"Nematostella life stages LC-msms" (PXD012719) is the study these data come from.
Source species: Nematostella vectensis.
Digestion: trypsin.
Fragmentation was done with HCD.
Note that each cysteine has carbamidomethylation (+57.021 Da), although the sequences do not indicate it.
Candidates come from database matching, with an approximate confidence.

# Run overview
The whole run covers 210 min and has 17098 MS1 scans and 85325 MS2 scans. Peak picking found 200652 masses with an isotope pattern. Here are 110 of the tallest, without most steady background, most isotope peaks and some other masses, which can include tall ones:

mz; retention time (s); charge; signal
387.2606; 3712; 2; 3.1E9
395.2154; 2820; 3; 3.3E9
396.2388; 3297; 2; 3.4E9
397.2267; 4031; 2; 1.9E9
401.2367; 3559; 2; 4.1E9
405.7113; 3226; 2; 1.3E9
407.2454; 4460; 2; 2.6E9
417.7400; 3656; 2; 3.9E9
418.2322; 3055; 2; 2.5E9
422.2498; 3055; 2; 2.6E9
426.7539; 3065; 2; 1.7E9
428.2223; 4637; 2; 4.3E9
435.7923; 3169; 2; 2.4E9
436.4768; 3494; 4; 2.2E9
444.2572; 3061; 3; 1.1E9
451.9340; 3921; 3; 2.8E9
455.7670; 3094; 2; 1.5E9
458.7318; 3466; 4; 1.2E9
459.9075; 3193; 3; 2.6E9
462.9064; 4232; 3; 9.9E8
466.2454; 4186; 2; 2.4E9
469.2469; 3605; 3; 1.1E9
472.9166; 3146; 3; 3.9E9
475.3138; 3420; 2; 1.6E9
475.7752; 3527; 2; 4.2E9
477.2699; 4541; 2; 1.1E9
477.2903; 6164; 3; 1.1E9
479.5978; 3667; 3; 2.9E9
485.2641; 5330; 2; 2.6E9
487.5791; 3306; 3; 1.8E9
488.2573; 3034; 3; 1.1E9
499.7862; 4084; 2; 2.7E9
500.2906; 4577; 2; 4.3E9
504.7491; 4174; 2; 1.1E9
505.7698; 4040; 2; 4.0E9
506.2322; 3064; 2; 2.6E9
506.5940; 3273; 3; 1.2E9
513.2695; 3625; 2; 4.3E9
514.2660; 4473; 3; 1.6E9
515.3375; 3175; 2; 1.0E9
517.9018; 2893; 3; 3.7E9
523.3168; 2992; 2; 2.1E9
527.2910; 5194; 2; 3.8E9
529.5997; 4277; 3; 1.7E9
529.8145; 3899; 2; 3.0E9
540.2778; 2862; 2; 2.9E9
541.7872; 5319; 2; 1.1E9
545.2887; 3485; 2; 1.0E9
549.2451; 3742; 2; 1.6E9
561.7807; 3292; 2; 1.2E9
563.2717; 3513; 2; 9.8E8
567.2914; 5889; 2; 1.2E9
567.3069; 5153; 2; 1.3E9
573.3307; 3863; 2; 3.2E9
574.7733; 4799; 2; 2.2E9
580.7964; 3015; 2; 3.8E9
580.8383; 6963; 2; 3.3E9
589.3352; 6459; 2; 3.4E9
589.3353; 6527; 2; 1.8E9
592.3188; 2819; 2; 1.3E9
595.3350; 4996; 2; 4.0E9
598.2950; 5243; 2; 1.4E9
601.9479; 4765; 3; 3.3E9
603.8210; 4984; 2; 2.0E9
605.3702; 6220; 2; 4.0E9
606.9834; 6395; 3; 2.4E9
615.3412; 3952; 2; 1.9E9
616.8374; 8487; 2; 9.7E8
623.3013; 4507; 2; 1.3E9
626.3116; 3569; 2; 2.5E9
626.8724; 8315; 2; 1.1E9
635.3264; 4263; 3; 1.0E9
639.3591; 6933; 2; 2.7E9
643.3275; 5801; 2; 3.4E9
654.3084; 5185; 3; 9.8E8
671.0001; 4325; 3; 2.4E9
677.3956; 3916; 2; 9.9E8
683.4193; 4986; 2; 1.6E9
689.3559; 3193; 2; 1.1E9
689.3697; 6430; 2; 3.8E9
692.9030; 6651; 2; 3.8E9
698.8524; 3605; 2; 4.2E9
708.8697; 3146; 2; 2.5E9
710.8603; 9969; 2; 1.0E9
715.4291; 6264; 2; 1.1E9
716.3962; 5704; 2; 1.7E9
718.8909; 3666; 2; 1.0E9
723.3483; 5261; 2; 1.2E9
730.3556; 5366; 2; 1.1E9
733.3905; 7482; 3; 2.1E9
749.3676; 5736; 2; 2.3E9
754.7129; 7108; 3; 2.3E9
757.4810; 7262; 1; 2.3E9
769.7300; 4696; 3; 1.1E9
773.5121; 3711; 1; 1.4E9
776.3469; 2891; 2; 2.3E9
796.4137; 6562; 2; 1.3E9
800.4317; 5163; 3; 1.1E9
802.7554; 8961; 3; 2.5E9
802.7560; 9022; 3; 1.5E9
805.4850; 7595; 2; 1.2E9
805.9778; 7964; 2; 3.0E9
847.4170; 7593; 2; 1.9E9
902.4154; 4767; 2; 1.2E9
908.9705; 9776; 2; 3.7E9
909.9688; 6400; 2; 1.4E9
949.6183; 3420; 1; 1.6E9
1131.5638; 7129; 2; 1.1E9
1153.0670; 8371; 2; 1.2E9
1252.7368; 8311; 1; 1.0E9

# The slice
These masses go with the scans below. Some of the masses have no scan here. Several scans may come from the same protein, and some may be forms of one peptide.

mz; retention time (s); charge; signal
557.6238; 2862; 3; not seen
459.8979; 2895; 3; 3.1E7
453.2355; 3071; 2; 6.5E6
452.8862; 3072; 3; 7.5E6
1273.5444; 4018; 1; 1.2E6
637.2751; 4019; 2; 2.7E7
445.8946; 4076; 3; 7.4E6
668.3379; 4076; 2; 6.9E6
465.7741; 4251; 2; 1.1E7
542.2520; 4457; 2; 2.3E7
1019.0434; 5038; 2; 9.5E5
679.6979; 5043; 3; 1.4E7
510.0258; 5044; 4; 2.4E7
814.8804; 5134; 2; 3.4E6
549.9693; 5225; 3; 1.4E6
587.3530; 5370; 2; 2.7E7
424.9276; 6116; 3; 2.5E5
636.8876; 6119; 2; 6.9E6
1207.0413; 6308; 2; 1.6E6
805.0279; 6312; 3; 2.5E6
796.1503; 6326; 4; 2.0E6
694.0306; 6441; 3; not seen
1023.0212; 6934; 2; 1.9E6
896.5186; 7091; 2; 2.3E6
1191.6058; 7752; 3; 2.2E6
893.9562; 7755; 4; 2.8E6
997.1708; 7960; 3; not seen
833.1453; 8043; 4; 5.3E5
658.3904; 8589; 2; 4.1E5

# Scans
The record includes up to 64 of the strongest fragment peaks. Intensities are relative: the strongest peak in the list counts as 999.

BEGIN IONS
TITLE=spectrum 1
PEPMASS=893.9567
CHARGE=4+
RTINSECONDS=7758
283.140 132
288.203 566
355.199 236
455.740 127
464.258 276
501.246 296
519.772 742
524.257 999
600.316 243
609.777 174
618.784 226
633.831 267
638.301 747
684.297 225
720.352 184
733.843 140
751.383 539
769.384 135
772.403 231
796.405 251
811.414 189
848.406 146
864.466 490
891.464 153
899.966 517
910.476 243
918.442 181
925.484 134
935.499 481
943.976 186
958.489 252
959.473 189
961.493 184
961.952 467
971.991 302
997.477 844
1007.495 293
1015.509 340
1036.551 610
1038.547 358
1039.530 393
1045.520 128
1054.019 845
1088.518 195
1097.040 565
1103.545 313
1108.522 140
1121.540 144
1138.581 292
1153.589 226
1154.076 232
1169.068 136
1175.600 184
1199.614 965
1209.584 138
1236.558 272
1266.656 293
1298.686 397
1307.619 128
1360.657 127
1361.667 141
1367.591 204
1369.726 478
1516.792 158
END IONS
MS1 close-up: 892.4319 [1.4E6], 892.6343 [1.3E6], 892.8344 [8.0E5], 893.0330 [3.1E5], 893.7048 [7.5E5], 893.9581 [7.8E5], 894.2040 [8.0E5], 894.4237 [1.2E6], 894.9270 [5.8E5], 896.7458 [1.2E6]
Putative peptide: LDPEKWGVNVQIYSGSPANFAVYTALLNPHDR picked at isotope +1, 99%
Matched peaks: 524.26 [y(4)], 638.30 [y(5) +N], 751.38 [y(6) +L], 864.47 [y(7) +L], 935.50 [y(8) +A], 1036.55 [y(9) +T], 1199.61 [y(10) +Y], 600.32 [y(10)^2], 1298.69 [y(11) +V], 1369.73 [y(12) +A], 1516.79 [y(13) +F], 899.97 [y(16)^2 +PAN], 971.99 [y(18)^2 +GS], 1015.51 [y(19)^2 +S], 1097.04 [y(20)^2 +Y], 1153.59 [y(21)^2 +I], 769.38 [b(6)], 925.48 [b(8) +GV], 1039.53 [b(9) +N], 1138.58 [b(10) +V], 1266.66 [b(11) +Q], 633.83 [b(11)^2], 891.46 [y(16)-17^2], 1088.52 [y(20)-17^2], 283.14 [internal-PAN], 355.20 [internal-PEK], 501.25 [internal-EKWG]

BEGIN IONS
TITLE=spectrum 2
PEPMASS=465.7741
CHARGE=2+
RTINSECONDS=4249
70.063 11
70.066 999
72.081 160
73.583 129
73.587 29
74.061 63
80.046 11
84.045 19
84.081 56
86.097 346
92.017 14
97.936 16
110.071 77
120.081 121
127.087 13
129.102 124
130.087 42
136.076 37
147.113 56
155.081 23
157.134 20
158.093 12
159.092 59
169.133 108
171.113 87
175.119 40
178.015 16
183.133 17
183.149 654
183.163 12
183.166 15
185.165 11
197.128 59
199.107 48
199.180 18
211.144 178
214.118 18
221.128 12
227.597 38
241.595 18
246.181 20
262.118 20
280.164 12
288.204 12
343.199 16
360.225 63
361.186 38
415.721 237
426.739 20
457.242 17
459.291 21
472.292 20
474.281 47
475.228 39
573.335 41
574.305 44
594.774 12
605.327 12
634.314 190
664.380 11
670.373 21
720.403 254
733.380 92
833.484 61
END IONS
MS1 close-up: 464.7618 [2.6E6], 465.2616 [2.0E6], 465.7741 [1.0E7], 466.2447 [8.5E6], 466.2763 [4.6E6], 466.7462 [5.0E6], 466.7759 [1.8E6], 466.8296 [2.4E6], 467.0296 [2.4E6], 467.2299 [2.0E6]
Putative peptide: PIFNVNVK, 99%
Matched peaks: 147.11 [y(1) +K], 246.18 [y(2) +V], 360.23 [y(3) +N], 459.29 [y(4) +V], 573.34 [y(5) +N], 720.40 [y(6) +F], 833.48 [y(7) +I], 211.14 [b(2) +PI], 129.10 [y(1)-18], 130.09 [y(1)-17], 343.20 [y(3)-17], 183.15 [a(2)], 214.12 [internal-NV], 262.12 [internal-FN], 361.19 [internal-FNV], 475.23 [internal-FNVN], 70.07 [Imm-P], 72.08 [Imm-V], 84.08 [Imm-K-17], 86.10 [Imm-L/I], 120.08 [Imm-F]

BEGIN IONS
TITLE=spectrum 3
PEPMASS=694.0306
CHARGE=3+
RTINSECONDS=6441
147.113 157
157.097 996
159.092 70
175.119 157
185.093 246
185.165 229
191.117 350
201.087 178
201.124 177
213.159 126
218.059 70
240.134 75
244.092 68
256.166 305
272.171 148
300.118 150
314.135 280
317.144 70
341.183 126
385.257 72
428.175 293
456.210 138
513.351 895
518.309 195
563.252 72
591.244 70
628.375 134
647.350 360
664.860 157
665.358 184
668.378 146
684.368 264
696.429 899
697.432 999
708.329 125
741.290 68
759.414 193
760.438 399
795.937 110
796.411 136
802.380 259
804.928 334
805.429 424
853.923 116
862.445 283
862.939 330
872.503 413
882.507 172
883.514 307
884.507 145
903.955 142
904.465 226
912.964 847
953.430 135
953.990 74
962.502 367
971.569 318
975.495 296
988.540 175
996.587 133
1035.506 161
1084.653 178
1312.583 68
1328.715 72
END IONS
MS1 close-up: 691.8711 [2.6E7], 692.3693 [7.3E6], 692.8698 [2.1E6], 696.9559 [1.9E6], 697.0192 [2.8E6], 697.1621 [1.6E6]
Putative peptide: (carb)-LVTDGTDNHLVLMDLRPK, 90%
Matched peaks: 147.11 [y(1) +K], 513.35 [y(4) +LRP], 628.38 [y(5) +D], 759.41 [y(6) +M], 872.50 [y(7) +L], 971.57 [y(8) +V], 1084.65 [y(9) +L], 668.38 [y(11)^2 +NH], 804.93 [y(14)^2 +GTD], 862.45 [y(15)^2 +D], 912.96 [y(16)^2 +T], 962.50 [y(17)^2 +V], 157.10 [b(1) +(carb)-L], 256.17 [b(2) +V], 796.41 [y(14)-17^2], 853.92 [y(15)-17^2], 903.96 [y(16)-18^2], 953.99 [y(17)-17^2], 185.17 [internal-LV-28], 201.12 [internal-VT], 213.16 [internal-LV], 805.43 [y(14)^2 13C], 862.94 [y(15)^2 13C]

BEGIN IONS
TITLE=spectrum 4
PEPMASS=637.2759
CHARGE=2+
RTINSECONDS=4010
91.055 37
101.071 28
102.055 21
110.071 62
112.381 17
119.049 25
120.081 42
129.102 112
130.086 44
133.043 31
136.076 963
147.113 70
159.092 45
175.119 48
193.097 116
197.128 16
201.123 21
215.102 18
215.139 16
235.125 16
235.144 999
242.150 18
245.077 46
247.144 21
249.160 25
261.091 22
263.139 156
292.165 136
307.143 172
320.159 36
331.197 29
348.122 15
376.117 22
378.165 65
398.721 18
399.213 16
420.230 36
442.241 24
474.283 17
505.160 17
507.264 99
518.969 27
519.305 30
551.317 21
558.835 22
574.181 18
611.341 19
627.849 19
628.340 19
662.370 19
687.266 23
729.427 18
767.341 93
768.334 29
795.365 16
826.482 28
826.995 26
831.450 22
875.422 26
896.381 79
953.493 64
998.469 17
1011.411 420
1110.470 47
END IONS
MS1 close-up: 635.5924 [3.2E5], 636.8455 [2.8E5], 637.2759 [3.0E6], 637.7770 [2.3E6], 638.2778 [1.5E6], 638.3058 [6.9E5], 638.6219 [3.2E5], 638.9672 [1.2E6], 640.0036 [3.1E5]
Putative peptide: YVDEMESLCK, 99%
Matched peaks: 147.11 [y(1) +K], 307.14 [y(2) +C], 420.23 [y(3) +L], 507.26 [y(4) +S], 767.34 [y(6) +ME], 896.38 [y(7) +E], 1011.41 [y(8) +D], 1110.47 [y(9) +V], 263.14 [b(2) +YV], 378.17 [b(3) +D], 129.10 [y(1)-18], 130.09 [y(1)-17], 235.14 [a(2)], 201.12 [internal-SL], 215.10 [internal-VD], 245.08 [internal-DE], 261.09 [internal-EM], 348.12 [internal-MES], 376.12 [internal-DEM], 505.16 [internal-DEME], 102.06 [Imm-E], 133.04 [Imm-C(cam)], 136.08 [Imm-Y]

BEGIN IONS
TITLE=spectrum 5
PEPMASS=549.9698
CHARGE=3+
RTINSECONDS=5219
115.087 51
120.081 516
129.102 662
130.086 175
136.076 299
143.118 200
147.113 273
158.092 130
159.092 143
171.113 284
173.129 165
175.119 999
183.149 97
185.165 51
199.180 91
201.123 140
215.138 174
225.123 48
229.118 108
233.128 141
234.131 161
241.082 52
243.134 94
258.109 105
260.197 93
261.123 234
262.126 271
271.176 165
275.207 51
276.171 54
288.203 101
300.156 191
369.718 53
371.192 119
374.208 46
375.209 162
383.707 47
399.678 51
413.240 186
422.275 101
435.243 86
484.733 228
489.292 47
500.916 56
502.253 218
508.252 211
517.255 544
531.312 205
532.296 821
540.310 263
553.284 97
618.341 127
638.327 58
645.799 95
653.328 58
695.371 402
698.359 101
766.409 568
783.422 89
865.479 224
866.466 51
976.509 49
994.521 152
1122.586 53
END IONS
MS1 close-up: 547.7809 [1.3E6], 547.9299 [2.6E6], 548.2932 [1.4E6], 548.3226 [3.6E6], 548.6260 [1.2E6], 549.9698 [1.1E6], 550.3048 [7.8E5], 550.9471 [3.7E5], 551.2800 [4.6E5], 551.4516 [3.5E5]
Putative peptide: LGLEIQEVAGTDFKK, 99%
Matched peaks: 147.11 [y(1) +K], 275.21 [y(2) +K], 422.28 [y(3) +F], 695.37 [y(6) +GTD], 766.41 [y(7) +A], 383.71 [y(7)^2], 865.48 [y(8) +V], 994.52 [y(9) +E], 1122.59 [y(10) +Q], 618.34 [y(11)^2 +I], 171.11 [b(2) +LG], 413.24 [b(4) +LE], 783.42 [b(7) +IQE], 129.10 [y(1)-18], 130.09 [y(1)-17], 976.51 [y(9)-18], 553.28 [y(10)-17^2], 143.12 [a(2)], 300.16 [internal-GLE], 371.19 [internal-EIQ], 120.08 [Imm-F]

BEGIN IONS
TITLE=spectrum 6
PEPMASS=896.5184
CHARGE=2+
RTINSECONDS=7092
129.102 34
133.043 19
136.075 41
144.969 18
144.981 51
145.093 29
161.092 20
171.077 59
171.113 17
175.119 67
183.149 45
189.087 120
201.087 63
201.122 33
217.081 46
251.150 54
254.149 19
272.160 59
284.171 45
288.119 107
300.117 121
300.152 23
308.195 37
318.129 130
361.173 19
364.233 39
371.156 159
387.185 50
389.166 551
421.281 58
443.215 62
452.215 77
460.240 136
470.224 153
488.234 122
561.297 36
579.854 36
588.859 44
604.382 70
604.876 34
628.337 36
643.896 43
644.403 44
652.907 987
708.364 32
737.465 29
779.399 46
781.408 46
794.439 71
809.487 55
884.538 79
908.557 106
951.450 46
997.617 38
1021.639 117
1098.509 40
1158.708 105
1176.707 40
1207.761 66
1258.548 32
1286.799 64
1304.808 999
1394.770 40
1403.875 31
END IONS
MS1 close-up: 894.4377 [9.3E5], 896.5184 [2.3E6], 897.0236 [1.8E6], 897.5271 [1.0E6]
Putative peptide: TSEAVPPIIFLQVLHK, 99%
Matched peaks: 284.17 [y(2) +HK], 737.47 [y(6)], 884.54 [y(7) +F], 997.62 [y(8) +I], 1207.76 [y(10) +PI], 604.38 [y(10)^2], 1304.81 [y(11) +P], 652.91 [y(11)^2], 1403.88 [y(12) +V], 189.09 [b(2) +TS], 318.13 [b(3) +E], 389.17 [b(4) +A], 488.23 [b(5) +V], 129.10 [y(1)-18], 171.08 [b(2)-18], 300.12 [b(3)-18], 371.16 [b(4)-18], 470.22 [b(5)-18], 161.09 [a(2)], 361.17 [a(4)], 460.24 [a(5)], 171.11 [internal-AV], 201.09 [internal-EA], 217.08 [internal-SE], 251.15 [internal-LH], 288.12 [internal-SEA], 308.20 [internal-PPI], 387.19 [internal-SEAV], 421.28 [internal-PPII]

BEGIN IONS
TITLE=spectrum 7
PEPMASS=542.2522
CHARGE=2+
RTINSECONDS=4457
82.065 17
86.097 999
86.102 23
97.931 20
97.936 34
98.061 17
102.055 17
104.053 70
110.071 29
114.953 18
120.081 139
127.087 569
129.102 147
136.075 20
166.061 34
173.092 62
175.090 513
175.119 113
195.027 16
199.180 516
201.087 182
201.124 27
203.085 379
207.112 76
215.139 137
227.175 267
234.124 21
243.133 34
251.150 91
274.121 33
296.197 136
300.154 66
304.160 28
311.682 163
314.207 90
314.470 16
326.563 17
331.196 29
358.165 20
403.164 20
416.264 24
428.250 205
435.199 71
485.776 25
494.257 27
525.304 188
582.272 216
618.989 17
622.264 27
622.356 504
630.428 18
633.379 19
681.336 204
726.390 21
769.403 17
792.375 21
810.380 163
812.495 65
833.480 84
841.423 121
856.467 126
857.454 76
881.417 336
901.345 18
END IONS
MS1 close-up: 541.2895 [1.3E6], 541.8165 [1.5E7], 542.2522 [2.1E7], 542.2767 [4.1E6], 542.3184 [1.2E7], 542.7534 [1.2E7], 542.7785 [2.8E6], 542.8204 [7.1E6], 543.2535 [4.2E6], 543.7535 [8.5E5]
Putative peptide: AMAEVFMER, 99%
Matched peaks: 175.12 [y(1) +R], 304.16 [y(2) +E], 435.20 [y(3) +M], 582.27 [y(4) +F], 681.34 [y(5) +V], 810.38 [y(6) +E], 881.42 [y(7) +A], 203.09 [b(2) +AM], 274.12 [b(3) +A], 403.16 [b(4) +E], 792.38 [y(6)-18], 175.09 [a(2)], 300.15 [internal-AEV], 102.06 [Imm-E], 104.05 [Imm-M], 120.08 [Imm-F]

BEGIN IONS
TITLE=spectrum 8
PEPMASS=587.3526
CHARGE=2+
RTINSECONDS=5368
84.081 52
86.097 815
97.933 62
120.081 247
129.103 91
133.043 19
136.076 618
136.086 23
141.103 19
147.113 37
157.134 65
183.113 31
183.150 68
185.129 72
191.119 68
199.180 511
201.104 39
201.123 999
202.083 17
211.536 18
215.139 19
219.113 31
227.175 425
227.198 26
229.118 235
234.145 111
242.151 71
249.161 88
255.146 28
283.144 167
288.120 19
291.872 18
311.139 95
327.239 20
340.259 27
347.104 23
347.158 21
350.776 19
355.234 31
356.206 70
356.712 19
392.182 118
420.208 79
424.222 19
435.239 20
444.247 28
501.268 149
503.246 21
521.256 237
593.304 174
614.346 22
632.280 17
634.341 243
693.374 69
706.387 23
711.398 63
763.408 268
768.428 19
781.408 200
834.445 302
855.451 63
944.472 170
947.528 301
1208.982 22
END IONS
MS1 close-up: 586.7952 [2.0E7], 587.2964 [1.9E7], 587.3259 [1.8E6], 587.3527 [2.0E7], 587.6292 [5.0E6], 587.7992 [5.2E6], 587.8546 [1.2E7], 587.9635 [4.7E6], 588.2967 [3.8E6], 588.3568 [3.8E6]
Putative peptide: LIIAGISAYPR, 99%
Matched peaks: 593.30 [y(5)], 706.39 [y(6) +I], 763.41 [y(7) +G], 834.45 [y(8) +A], 947.53 [y(9) +I], 227.18 [b(2) +LI], 340.26 [b(3) +I], 255.15 [y(2)-17], 199.18 [a(2)], 157.13 [internal-IA-28], 183.11 [internal-IS-18], 185.13 [internal-IA], 201.12 [internal-IS], 242.15 [internal-IAG], 355.23 [internal-IIAG], 86.10 [Imm-L/I], 136.08 [Imm-Y]
Looks chimeric with: DIYFITGESK (2+), giving 147.11 [y(1)], 229.12 [b(2)], 234.15 [y(2)], 392.18 [b(3)], 420.21 [y(4)], 521.26 [y(5)], 634.34 [y(6)], 781.41 [y(7)], 944.47 [y(8)]

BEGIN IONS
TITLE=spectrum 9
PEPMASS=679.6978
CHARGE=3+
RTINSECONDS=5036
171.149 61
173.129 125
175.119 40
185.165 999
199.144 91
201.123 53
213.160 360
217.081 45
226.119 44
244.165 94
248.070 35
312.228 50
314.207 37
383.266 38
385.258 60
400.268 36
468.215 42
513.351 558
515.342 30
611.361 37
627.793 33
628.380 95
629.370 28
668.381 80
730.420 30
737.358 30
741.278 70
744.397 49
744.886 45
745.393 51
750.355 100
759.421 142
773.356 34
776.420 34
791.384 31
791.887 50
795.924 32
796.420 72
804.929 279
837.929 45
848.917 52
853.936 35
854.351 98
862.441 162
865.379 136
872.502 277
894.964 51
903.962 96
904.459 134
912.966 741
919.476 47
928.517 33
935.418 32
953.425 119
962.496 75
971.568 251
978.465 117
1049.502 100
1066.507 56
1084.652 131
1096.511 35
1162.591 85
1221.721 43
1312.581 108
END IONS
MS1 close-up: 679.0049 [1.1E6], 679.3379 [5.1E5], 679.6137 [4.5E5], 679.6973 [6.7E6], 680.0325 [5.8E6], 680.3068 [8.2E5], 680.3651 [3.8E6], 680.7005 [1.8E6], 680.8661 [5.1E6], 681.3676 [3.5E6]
Compared with scan 3, the neutral mass is about 43.00 Da lighter. Recurring here: that scan's y(7), y(8), y(9), y(11)^2, y(14)^2, y(15)^2, y(16)^2 and y(17)^2.
Putative peptide: LVTDGTDNHLVLMDLRPK, 99%
Matched peaks: 244.17 [y(2) +PK], 400.27 [y(3) +R], 513.35 [y(4) +L], 628.38 [y(5) +D], 759.42 [y(6) +M], 872.50 [y(7) +L], 971.57 [y(8) +V], 1084.65 [y(9) +L], 1221.72 [y(10) +H], 611.36 [y(10)^2], 668.38 [y(11)^2 +N], 776.42 [y(13)^2 +TD], 804.93 [y(14)^2 +G], 862.44 [y(15)^2 +D], 912.97 [y(16)^2 +T], 962.50 [y(17)^2 +V], 213.16 [b(2) +LV], 314.21 [b(3) +T], 953.43 [b(9)], 1066.51 [b(10) +L], 795.92 [y(14)-18^2], 796.42 [y(14)-17^2], 853.94 [y(15)-17^2], 903.96 [y(16)-18^2], 904.46 [y(16)-17^2], 935.42 [b(9)-18], 468.22 [b(9)-18^2], 185.17 [a(2)], 173.13 [internal-VT-28], 201.12 [internal-VT], 217.08 [internal-TD]

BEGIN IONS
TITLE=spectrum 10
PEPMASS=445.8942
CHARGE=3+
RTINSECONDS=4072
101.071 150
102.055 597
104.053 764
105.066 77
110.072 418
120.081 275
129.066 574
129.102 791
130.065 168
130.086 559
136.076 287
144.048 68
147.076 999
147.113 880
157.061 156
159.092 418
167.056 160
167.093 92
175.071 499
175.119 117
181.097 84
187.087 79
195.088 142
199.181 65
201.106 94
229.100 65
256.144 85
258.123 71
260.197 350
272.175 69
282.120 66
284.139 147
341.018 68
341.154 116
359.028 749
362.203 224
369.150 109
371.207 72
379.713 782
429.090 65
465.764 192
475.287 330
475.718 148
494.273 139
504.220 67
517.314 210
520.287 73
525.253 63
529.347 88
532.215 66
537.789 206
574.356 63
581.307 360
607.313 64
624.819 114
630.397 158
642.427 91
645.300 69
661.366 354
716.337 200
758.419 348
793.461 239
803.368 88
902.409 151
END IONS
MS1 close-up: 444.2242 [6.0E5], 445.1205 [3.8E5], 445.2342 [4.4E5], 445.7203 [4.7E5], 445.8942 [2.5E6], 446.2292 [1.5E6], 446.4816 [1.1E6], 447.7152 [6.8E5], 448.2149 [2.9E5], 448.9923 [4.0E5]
Putative peptide: SSSSGHYLAWIK, 99%
Matched peaks: 147.11 [y(1) +K], 260.20 [y(2) +I], 517.31 [y(4) +AW], 630.40 [y(5) +L], 793.46 [y(6) +Y], 465.76 [y(7)^2 +H], 494.27 [y(8)^2 +G], 537.79 [y(9)^2 +S], 581.31 [y(10)^2 +S], 624.82 [y(11)^2 +S], 175.07 [b(2) +SS], 129.10 [y(1)-18], 130.09 [y(1)-17], 157.06 [b(2)-18], 147.08 [a(2)], 167.09 [internal-GH-28], 195.09 [internal-GH], 258.12 [internal-AW], 282.12 [internal-SGH], 369.15 [internal-SSGH], 371.21 [internal-LAW], 110.07 [Imm-H], 136.08 [Imm-Y], 159.09 [Imm-W]

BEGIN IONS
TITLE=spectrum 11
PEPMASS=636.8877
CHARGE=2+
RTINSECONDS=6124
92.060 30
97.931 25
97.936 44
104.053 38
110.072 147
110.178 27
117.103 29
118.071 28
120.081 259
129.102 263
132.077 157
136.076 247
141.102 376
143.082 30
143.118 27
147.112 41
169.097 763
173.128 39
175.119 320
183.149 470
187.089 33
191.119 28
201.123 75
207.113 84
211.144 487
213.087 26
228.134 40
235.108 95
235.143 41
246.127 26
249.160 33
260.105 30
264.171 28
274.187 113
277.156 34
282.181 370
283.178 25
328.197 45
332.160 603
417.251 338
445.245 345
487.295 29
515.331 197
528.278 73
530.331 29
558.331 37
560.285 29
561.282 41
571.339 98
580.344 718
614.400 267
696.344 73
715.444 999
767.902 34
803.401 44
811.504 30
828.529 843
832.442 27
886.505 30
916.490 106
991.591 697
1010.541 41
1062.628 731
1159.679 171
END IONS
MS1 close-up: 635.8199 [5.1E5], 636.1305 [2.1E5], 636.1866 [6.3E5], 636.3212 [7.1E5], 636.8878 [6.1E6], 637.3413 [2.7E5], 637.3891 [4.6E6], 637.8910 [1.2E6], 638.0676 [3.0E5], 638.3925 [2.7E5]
Putative peptide: LPAYLTVQLVR, 99%
Matched peaks: 175.12 [y(1) +R], 274.19 [y(2) +V], 515.33 [y(4) +QL], 614.40 [y(5) +V], 715.44 [y(6) +T], 828.53 [y(7) +L], 991.59 [y(8) +Y], 1062.63 [y(9) +A], 1159.68 [y(10) +P], 580.34 [y(10)^2], 211.14 [b(2) +LP], 282.18 [b(3) +A], 445.25 [b(4) +Y], 558.33 [b(5) +L], 886.51 [b(8) +TVQ], 811.50 [y(7)-17], 487.30 [y(8)-18^2], 571.34 [y(10)-18^2], 264.17 [b(3)-18], 183.15 [a(2)], 417.25 [a(4)], 530.33 [a(5)], 141.10 [internal-PA-28], 169.10 [internal-PA], 173.13 [internal-TV-28], 201.12 [internal-TV], 207.11 [internal-AY-28], 228.13 [internal-VQ], 235.11 [internal-AY], 249.16 [internal-YL-28], 277.16 [internal-YL], 332.16 [internal-PAY], 136.08 [Imm-Y]

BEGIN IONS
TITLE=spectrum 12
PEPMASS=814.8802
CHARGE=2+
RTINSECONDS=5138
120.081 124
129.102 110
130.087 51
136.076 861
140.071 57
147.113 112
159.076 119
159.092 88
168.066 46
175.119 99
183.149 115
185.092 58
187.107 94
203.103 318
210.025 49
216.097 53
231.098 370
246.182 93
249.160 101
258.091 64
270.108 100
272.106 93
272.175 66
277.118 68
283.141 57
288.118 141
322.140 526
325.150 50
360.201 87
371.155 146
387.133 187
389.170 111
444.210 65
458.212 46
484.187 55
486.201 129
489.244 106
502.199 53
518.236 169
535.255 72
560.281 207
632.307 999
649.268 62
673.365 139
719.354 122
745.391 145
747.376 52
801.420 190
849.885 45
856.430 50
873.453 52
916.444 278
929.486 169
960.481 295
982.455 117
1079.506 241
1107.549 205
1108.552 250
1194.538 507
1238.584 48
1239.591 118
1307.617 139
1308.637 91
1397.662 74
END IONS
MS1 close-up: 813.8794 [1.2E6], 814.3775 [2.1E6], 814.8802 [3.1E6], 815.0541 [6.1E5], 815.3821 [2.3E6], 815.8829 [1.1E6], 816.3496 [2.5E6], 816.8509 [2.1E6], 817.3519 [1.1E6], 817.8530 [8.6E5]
Putative peptide: TGYIDYDQLAENAR, 99%
Matched peaks: 175.12 [y(1) +R], 360.20 [y(3) +NA], 489.24 [y(4) +E], 560.28 [y(5) +A], 673.37 [y(6) +L], 801.42 [y(7) +Q], 916.44 [y(8) +D], 1079.51 [y(9) +Y], 1194.54 [y(10) +D], 1307.62 [y(11) +I], 159.08 [b(2) +TG], 322.14 [b(3) +Y], 136.08 [Imm-Y]

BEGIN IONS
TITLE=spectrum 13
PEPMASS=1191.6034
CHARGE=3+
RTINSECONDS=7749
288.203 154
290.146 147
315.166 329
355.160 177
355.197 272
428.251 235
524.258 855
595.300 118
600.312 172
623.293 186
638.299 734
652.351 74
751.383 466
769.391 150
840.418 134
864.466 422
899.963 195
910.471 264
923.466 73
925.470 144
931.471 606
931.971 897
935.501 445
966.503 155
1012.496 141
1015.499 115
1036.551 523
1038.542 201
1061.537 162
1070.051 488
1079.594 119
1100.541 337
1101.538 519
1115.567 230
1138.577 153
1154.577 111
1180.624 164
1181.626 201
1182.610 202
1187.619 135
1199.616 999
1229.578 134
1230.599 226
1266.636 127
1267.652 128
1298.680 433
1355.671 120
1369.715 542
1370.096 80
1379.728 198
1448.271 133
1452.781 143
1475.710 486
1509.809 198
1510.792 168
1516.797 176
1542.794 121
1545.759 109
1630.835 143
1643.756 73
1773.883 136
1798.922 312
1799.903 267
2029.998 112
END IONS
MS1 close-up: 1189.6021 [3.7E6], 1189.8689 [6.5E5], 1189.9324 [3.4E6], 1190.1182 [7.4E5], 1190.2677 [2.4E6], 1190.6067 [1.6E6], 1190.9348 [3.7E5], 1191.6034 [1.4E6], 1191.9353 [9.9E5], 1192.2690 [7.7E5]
Putative peptide: LDPEKWGVNVQIYSGSPANFAVYTALLNPHDR picked at isotope +1, 99%
Matched peaks: 290.15 [y(2) +DR], 524.26 [y(4) +PH], 638.30 [y(5) +N], 751.38 [y(6) +L], 864.47 [y(7) +L], 935.50 [y(8) +A], 1036.55 [y(9) +T], 1199.62 [y(10) +Y], 600.31 [y(10)^2], 1298.68 [y(11) +V], 1369.72 [y(12) +A], 1516.80 [y(13) +F], 1630.84 [y(14) +N], 1798.92 [y(16) +PA], 899.96 [y(16)^2], 2030.00 [y(19) +SGS], 1015.50 [y(19)^2], 769.39 [b(6)], 925.47 [b(8) +GV], 1138.58 [b(10) +NV], 1266.64 [b(11) +Q], 1379.73 [b(12) +I], 1542.79 [b(13) +Y], 1773.88 [b(16) +SGS], 355.20 [internal-PEK]

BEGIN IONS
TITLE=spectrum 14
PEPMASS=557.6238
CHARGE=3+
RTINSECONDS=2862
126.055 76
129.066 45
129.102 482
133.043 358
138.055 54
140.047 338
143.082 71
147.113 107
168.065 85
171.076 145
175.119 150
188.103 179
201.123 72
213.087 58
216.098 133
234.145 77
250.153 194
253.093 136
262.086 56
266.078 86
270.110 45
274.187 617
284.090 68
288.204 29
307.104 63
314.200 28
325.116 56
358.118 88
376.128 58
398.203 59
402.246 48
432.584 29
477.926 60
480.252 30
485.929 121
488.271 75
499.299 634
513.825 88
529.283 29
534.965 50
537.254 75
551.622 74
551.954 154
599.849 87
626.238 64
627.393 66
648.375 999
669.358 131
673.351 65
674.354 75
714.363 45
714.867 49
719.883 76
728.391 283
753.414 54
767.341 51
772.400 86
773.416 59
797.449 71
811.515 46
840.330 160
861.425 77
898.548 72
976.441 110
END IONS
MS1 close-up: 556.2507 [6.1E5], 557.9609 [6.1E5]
Putative peptide: NTCPGDKSALKPGGLR, 99%
Matched peaks: 175.12 [y(1) +R], 288.20 [y(2) +L], 402.25 [y(4) +GG], 499.30 [y(5) +P], 250.15 [y(5)^2], 627.39 [y(6) +K], 314.20 [y(6)^2], 811.52 [y(8) +AL], 898.55 [y(9) +S], 513.83 [y(10)^2 +K], 599.85 [y(12)^2 +GD], 648.38 [y(13)^2 +P], 432.58 [y(13)^3], 728.39 [y(14)^2 +C], 485.93 [y(14)^3], 216.10 [b(2) +NT], 376.13 [b(3) +C], 719.88 [y(14)-17^2], 358.12 [b(3)-18], 188.10 [a(2)], 551.62 [p-18^3], 551.95 [p-17^3], 262.09 [internal-TC], 270.11 [internal-PGD], 398.20 [internal-PGDK], 133.04 [Imm-C(cam)]

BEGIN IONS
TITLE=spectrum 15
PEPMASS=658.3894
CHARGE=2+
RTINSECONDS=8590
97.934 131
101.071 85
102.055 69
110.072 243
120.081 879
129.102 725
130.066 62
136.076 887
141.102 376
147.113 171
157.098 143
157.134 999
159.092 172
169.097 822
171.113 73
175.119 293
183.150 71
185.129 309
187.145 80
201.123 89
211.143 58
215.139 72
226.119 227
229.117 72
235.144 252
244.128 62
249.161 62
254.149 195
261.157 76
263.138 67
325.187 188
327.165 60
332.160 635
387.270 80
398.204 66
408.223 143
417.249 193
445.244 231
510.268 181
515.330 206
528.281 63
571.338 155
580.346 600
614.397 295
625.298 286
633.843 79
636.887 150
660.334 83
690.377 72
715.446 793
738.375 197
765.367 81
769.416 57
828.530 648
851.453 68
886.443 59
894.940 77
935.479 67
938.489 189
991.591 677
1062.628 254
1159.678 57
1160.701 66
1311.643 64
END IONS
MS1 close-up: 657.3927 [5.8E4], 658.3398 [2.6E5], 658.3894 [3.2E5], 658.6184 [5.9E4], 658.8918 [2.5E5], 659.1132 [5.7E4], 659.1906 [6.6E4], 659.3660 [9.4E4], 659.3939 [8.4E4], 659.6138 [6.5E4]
Relative to scan 11, this peptide measures about 43.00 Da heavier. Recurring here: that scan's y(4), y(5), y(6), y(7), y(8), y(9), y(10) and y(10)^2. Shifted by that mass: that scan's b(2) to 254.15, b(3) to 325.19.
Putative peptide: (carb)-LPAYLTVQLVR, 85%
Matched peaks: 175.12 [y(1) +R], 387.27 [y(3) +LV], 515.33 [y(4) +Q], 614.40 [y(5) +V], 715.45 [y(6) +T], 828.53 [y(7) +L], 991.59 [y(8) +Y], 1062.63 [y(9) +A], 1159.68 [y(10) +P], 580.35 [y(10)^2], 157.10 [b(1) +(carb)-L], 254.15 [b(2) +P], 325.19 [b(3) +A], 571.34 [y(10)-18^2], 129.10 [a(1)], 141.10 [internal-PA-28], 169.10 [internal-PA], 187.15 [internal-LT-28], 201.12 [internal-TV], 215.14 [internal-LT], 332.16 [internal-PAY], 445.24 [internal-PAYL], 101.07 [Imm-Q], 136.08 [Imm-Y]

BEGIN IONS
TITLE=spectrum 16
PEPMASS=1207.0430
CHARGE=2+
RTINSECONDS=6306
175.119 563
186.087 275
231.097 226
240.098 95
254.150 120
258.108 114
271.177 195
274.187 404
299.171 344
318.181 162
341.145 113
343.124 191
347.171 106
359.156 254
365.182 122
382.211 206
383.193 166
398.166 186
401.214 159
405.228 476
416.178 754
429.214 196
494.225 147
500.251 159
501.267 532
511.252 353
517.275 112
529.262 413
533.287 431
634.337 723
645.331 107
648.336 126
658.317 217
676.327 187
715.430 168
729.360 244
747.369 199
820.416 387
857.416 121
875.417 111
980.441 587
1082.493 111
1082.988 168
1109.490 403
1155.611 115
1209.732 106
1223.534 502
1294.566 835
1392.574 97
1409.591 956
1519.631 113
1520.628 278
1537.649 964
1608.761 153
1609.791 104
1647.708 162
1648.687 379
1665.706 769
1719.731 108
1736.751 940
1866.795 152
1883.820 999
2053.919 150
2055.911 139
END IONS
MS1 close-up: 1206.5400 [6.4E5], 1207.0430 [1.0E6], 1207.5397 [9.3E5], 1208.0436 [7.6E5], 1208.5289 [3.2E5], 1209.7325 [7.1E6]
Putative peptide: TEQGIFAQQDANECWTQMVR picked at isotope +1, 99%
Matched peaks: 175.12 [y(1) +R], 274.19 [y(2) +V], 405.23 [y(3) +M], 533.29 [y(4) +Q], 634.34 [y(5) +T], 820.42 [y(6) +W], 980.44 [y(7) +C], 1109.49 [y(8) +E], 1223.53 [y(9) +N], 1294.57 [y(10) +A], 1409.59 [y(11) +D], 1537.65 [y(12) +Q], 1665.71 [y(13) +Q], 1736.75 [y(14) +A], 1883.82 [y(15) +F], 2053.92 [y(17) +GI], 231.10 [b(2) +TE], 359.16 [b(3) +Q], 416.18 [b(4) +G], 529.26 [b(5) +I], 676.33 [b(6) +F], 747.37 [b(7) +A], 875.42 [b(8) +Q], 1392.57 [y(11)-17], 1519.63 [y(12)-18], 1520.63 [y(12)-17], 1647.71 [y(13)-18], 1648.69 [y(13)-17], 1719.73 [y(14)-17], 1866.80 [y(15)-17], 1082.49 [y(18)-18^2], 1082.99 [y(18)-17^2], 341.15 [b(3)-18], 398.17 [b(4)-18], 511.25 [b(5)-18], 658.32 [b(6)-18], 729.36 [b(7)-18], 857.42 [b(8)-18], 501.27 [a(5)], 648.34 [a(6)], 186.09 [internal-QG], 240.10 [internal-EQ-18], 258.11 [internal-EQ], 299.17 [internal-QGI], 318.18 [internal-GIF], 347.17 [internal-FAQ]

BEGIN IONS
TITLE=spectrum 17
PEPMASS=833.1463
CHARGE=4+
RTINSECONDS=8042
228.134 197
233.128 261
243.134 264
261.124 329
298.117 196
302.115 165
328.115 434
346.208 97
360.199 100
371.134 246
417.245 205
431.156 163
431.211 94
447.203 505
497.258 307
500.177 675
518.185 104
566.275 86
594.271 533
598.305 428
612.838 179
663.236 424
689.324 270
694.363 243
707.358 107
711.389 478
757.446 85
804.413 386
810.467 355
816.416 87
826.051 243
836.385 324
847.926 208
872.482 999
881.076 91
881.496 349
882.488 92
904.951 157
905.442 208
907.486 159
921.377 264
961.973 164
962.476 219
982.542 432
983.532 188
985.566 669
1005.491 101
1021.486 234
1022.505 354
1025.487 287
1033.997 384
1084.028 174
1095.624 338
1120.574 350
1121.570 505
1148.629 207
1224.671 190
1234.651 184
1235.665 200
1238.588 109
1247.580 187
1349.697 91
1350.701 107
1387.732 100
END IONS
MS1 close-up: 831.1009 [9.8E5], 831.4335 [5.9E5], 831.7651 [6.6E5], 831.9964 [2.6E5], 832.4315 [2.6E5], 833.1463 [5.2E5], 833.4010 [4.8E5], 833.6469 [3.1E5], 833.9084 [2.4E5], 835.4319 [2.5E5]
Putative peptide: LEPYWFPDDVGSNNSGYYELTAVLTHQGR picked at isotope +1, 98%
Matched peaks: 360.20 [y(3) +QGR], 497.26 [y(4) +H], 598.31 [y(5) +T], 711.39 [y(6) +L], 810.47 [y(7) +V], 881.50 [y(8) +A], 982.54 [y(9) +T], 1095.62 [y(10) +L], 1224.67 [y(11) +E], 612.84 [y(11)^2], 1387.73 [y(12) +Y], 694.36 [y(12)^2], 804.41 [y(14)^2 +GY], 847.93 [y(15)^2 +S], 904.95 [y(16)^2 +N], 961.97 [y(17)^2 +N], 1005.49 [y(18)^2 +S], 1034.00 [y(19)^2 +G], 243.13 [b(2) +LE], 689.32 [b(5) +PYW], 1025.49 [y(19)-17^2], 328.12 [internal-PDD], 447.20 [internal-PYW], 594.27 [internal-PYWF], 962.48 [y(17)^2 13C]

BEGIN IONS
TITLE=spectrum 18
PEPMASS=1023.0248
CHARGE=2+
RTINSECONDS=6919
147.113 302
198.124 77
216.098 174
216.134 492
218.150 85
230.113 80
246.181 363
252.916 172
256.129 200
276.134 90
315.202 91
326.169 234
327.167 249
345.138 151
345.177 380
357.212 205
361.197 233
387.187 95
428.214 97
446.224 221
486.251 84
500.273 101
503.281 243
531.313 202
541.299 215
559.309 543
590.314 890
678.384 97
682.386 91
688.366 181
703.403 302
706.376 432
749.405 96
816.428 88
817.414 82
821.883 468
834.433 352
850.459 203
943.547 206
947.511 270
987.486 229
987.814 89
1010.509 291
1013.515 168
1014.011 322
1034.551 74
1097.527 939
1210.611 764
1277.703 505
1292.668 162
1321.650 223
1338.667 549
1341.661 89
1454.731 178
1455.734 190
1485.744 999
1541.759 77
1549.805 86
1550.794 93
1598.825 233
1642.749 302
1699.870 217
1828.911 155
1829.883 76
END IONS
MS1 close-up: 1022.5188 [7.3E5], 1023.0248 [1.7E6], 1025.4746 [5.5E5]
Putative peptide: SKETLFQLSCFISQEVK picked at isotope +1, 99%
Matched peaks: 147.11 [y(1) +K], 246.18 [y(2) +V], 503.28 [y(4) +QE], 590.31 [y(5) +S], 703.40 [y(6) +I], 850.46 [y(7) +F], 1097.53 [y(9) +SC], 1210.61 [y(10) +L], 1338.67 [y(11) +Q], 1485.74 [y(12) +F], 1598.83 [y(13) +L], 1699.87 [y(14) +T], 1828.91 [y(15) +E], 216.13 [b(2) +SK], 345.18 [b(3) +E], 446.22 [b(4) +T], 559.31 [b(5) +L], 706.38 [b(6) +F], 834.43 [b(7) +Q], 947.51 [b(8) +L], 1034.55 [b(9) +S], 1341.66 [b(11) +CF], 1454.73 [b(12) +I], 1541.76 [b(13) +S], 357.21 [y(3)-18], 486.25 [y(4)-17], 1321.65 [y(11)-17], 198.12 [b(2)-18], 327.17 [b(3)-18], 428.21 [b(4)-18], 541.30 [b(5)-18], 688.37 [b(6)-18], 816.43 [b(7)-18], 817.41 [b(7)-17], 531.31 [a(5)], 678.38 [a(6)], 1013.52 [p-18^2], 1014.01 [p-17^2], 216.10 [internal-SQ], 276.13 [internal-FQ], 345.14 [internal-SQE], 1455.73 [b(12) 13C]

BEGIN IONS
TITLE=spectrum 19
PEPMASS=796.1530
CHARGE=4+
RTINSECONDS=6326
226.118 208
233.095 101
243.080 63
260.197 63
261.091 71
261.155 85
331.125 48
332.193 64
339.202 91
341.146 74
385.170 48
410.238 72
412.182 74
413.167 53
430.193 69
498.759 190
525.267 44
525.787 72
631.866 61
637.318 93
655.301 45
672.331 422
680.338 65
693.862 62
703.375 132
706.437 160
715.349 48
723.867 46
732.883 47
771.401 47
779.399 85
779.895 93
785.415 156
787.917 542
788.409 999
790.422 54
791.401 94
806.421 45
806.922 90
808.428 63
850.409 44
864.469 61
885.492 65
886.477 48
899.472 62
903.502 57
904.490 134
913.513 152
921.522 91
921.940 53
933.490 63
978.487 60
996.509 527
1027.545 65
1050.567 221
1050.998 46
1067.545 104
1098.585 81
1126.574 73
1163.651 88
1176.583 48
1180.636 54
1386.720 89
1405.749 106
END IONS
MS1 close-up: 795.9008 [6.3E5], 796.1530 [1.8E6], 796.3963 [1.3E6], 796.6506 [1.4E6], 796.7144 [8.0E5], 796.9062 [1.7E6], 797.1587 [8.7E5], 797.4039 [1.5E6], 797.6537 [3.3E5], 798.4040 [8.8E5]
Putative peptide: EMEPLGWIHTQPNELPQLAPQDVTTHAK picked at isotope +1, 85%
Matched peaks: 771.40 [y(7)], 996.51 [y(9) +PQ], 498.76 [y(9)^2], 1067.55 [y(10) +A], 1180.64 [y(11) +L], 1405.75 [y(13) +PQ], 703.38 [y(13)^2], 261.09 [b(2) +EM], 525.27 [y(10)-18^2], 243.08 [b(2)-18], 233.10 [a(2)], 791.40 [p-18^4], 339.20 [internal-LPQ], 341.15 [internal-PNE], 410.24 [internal-PQLA], 412.18 [internal-APQD]

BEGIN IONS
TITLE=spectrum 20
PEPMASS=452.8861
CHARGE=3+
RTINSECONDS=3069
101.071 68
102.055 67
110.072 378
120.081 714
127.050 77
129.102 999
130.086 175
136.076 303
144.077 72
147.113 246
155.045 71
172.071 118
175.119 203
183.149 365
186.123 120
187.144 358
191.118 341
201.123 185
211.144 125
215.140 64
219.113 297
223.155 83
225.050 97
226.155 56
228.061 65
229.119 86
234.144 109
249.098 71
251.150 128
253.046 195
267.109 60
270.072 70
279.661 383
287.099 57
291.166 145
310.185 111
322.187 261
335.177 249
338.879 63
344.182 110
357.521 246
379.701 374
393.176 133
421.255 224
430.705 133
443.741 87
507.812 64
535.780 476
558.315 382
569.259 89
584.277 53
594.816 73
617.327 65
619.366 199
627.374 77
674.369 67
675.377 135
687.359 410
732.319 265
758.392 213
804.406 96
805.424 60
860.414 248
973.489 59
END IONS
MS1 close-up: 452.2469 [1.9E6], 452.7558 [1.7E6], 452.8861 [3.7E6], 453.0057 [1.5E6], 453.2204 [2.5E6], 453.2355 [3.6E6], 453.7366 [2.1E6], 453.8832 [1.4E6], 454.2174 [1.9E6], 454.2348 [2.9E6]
Putative peptide: NGDPIKYDYGSK, 99%
Matched peaks: 147.11 [y(1) +K], 234.14 [y(2) +S], 291.17 [y(3) +G], 569.26 [y(5) +DY], 732.32 [y(6) +Y], 860.41 [y(7) +K], 430.71 [y(7)^2], 973.49 [y(8) +I], 535.78 [y(9)^2 +P], 357.52 [y(9)^3], 172.07 [b(2) +NG], 287.10 [b(3) +D], 129.10 [y(1)-18], 130.09 [y(1)-17], 584.28 [y(10)-18^2], 155.05 [b(2)-17], 270.07 [b(3)-17], 144.08 [a(2)], 617.33 [internal-PIKYD], 136.08 [Imm-Y]

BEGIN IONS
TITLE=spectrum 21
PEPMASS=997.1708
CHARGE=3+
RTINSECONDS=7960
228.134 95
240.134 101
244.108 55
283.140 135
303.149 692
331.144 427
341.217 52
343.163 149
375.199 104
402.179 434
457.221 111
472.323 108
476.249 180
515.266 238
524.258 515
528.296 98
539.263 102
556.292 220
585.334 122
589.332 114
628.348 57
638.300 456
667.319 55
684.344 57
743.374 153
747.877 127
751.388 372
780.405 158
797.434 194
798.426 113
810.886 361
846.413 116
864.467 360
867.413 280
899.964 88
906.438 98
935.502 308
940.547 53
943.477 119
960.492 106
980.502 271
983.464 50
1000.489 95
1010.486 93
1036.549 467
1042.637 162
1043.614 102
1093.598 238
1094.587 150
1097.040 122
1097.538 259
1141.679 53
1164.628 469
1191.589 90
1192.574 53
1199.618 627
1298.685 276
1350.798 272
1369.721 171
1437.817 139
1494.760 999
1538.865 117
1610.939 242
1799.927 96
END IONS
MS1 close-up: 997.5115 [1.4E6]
Putative peptide: WGVNVQIYSGSPANFAVYTALLNPHDR, 99%
Matched peaks: 524.26 [y(4)], 638.30 [y(5) +N], 751.39 [y(6) +L], 864.47 [y(7) +L], 935.50 [y(8) +A], 1036.55 [y(9) +T], 1199.62 [y(10) +Y], 1298.69 [y(11) +V], 1369.72 [y(12) +A], 899.96 [y(16)^2], 943.48 [y(17)^2 +S], 1097.04 [y(20)^2 +YSG], 244.11 [b(2) +WG], 457.22 [b(4) +VN], 556.29 [b(5) +V], 684.34 [b(6) +Q], 797.43 [b(7) +I], 960.49 [b(8) +Y], 1191.59 [b(11) +SGS], 539.26 [b(5)-17], 667.32 [b(6)-17], 780.41 [b(7)-17], 528.30 [a(5)], 283.14 [internal-PAN], 341.22 [internal-VQI], 1097.54 [y(20)^2 13C]

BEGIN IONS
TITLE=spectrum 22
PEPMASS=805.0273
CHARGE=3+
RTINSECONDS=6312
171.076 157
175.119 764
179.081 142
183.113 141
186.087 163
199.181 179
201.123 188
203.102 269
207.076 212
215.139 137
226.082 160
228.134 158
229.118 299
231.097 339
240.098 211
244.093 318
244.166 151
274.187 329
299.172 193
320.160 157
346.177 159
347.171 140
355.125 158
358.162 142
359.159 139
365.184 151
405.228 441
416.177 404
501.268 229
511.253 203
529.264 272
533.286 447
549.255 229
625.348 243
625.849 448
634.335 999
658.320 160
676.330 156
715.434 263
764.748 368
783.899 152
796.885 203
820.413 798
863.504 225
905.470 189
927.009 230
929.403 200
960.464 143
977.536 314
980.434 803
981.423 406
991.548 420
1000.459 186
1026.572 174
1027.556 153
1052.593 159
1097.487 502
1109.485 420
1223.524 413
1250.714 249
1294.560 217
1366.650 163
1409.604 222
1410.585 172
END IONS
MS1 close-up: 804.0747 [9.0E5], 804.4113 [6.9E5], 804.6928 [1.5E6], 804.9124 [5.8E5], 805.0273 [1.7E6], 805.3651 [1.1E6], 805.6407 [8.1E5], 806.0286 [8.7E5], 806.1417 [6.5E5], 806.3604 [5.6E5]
Putative peptide: TEQGIFAQQDANECWTQMVR picked at isotope +1, 95%
Matched peaks: 175.12 [y(1) +R], 274.19 [y(2) +V], 405.23 [y(3) +M], 533.29 [y(4) +Q], 634.34 [y(5) +T], 820.41 [y(6) +W], 1109.49 [y(8) +EC], 1223.52 [y(9) +N], 1294.56 [y(10) +A], 1409.60 [y(11) +D], 231.10 [b(2) +TE], 359.16 [b(3) +Q], 416.18 [b(4) +G], 529.26 [b(5) +I], 676.33 [b(6) +F], 511.25 [b(5)-18], 658.32 [b(6)-18], 203.10 [a(2)], 501.27 [a(5)], 186.09 [internal-QG], 244.09 [internal-QD], 299.17 [internal-QGI], 347.17 [internal-FAQ]

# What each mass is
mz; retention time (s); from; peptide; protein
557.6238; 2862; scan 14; NTCPGDKSALKPGGLR; Serine hydroxymethyltransferase (A7SS63)
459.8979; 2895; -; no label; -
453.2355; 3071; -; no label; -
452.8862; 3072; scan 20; NGDPIKYDYGSK; Serine hydroxymethyltransferase (A7SS63)
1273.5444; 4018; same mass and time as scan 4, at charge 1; YVDEMESLCK; Serine hydroxymethyltransferase (A7SS63)
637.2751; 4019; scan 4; YVDEMESLCK; Serine hydroxymethyltransferase (A7SS63)
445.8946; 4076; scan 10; SSSSGHYLAWIK; Ubiquitin carboxyl-terminal hydrolase (A7SFZ8)
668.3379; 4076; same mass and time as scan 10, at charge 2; SSSSGHYLAWIK; Ubiquitin carboxyl-terminal hydrolase (A7SFZ8)
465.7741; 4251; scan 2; PIFNVNVK; Ubiquitin carboxyl-terminal hydrolase (A7SFZ8)
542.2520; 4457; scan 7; AMAEVFMER; Serine hydroxymethyltransferase (A7SS63)
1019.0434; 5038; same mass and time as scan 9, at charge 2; LVTDGTDNHLVLMDLRPK; Serine hydroxymethyltransferase (A7SS63)
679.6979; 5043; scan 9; LVTDGTDNHLVLMDLRPK; Serine hydroxymethyltransferase (A7SS63)
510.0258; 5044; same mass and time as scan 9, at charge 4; LVTDGTDNHLVLMDLRPK; Serine hydroxymethyltransferase (A7SS63)
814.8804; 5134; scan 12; TGYIDYDQLAENAR; Serine hydroxymethyltransferase (A7SS63)
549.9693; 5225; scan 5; LGLEIQEVAGTDFKK; Serine hydroxymethyltransferase (A7SS63)
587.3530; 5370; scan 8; LIIAGISAYPR; Serine hydroxymethyltransferase (A7SS63)
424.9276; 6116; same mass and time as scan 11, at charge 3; LPAYLTVQLVR; Ubiquitin carboxyl-terminal hydrolase (A7SFZ8)
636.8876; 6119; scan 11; LPAYLTVQLVR; Ubiquitin carboxyl-terminal hydrolase (A7SFZ8)
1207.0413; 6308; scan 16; TEQGIFAQQDANECWTQMVR picked at isotope +1; Ubiquitin carboxyl-terminal hydrolase (A7SFZ8)
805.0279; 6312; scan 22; TEQGIFAQQDANECWTQMVR picked at isotope +1; Ubiquitin carboxyl-terminal hydrolase (A7SFZ8)
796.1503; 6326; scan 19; EMEPLGWIHTQPNELPQLAPQDVTTHAK picked at isotope +1; MPN domain-containing protein (A7S335)
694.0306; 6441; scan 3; (carb)-LVTDGTDNHLVLMDLRPK; Serine hydroxymethyltransferase (A7SS63)
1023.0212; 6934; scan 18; SKETLFQLSCFISQEVK picked at isotope +1; Ubiquitin carboxyl-terminal hydrolase (A7SFZ8)
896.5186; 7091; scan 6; TSEAVPPIIFLQVLHK; Ubiquitin carboxyl-terminal hydrolase (A7SFZ8)
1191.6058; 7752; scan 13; LDPEKWGVNVQIYSGSPANFAVYTALLNPHDR picked at isotope +1; Serine hydroxymethyltransferase (A7SS63)
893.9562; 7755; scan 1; LDPEKWGVNVQIYSGSPANFAVYTALLNPHDR picked at isotope +1; Serine hydroxymethyltransferase (A7SS63)
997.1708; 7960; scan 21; WGVNVQIYSGSPANFAVYTALLNPHDR; Serine hydroxymethyltransferase (A7SS63)
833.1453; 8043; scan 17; LEPYWFPDDVGSNNSGYYELTAVLTHQGR picked at isotope +1; Ubiquitin carboxyl-terminal hydrolase (A7SFZ8)
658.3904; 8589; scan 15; (carb)-LPAYLTVQLVR; Ubiquitin carboxyl-terminal hydrolase (A7SFZ8)

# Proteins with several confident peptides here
- Scans 1, 3, 4, 5, 7, 8, 9, 12, 13, 14, 20 and 21: 10 peptides of Serine hydroxymethyltransferase (NEMVEDRAFT_v1g129467, A7SS63). These scans cover residues 78-87, 96-127, 168-181, 187-197, 269-280, 326-334, 338-355, 376-391 and 420-434 of its 470 residues.
- Scans 2, 6, 10, 11, 15, 16, 17, 18 and 22: 7 peptides of Ubiquitin carboxyl-terminal hydrolase (NEMVEDRAFT_v1g189407, A7SFZ8). These scans cover residues 2-9, 166-181, 190-209, 261-277, 313-323 and 392-432 of its 474 residues.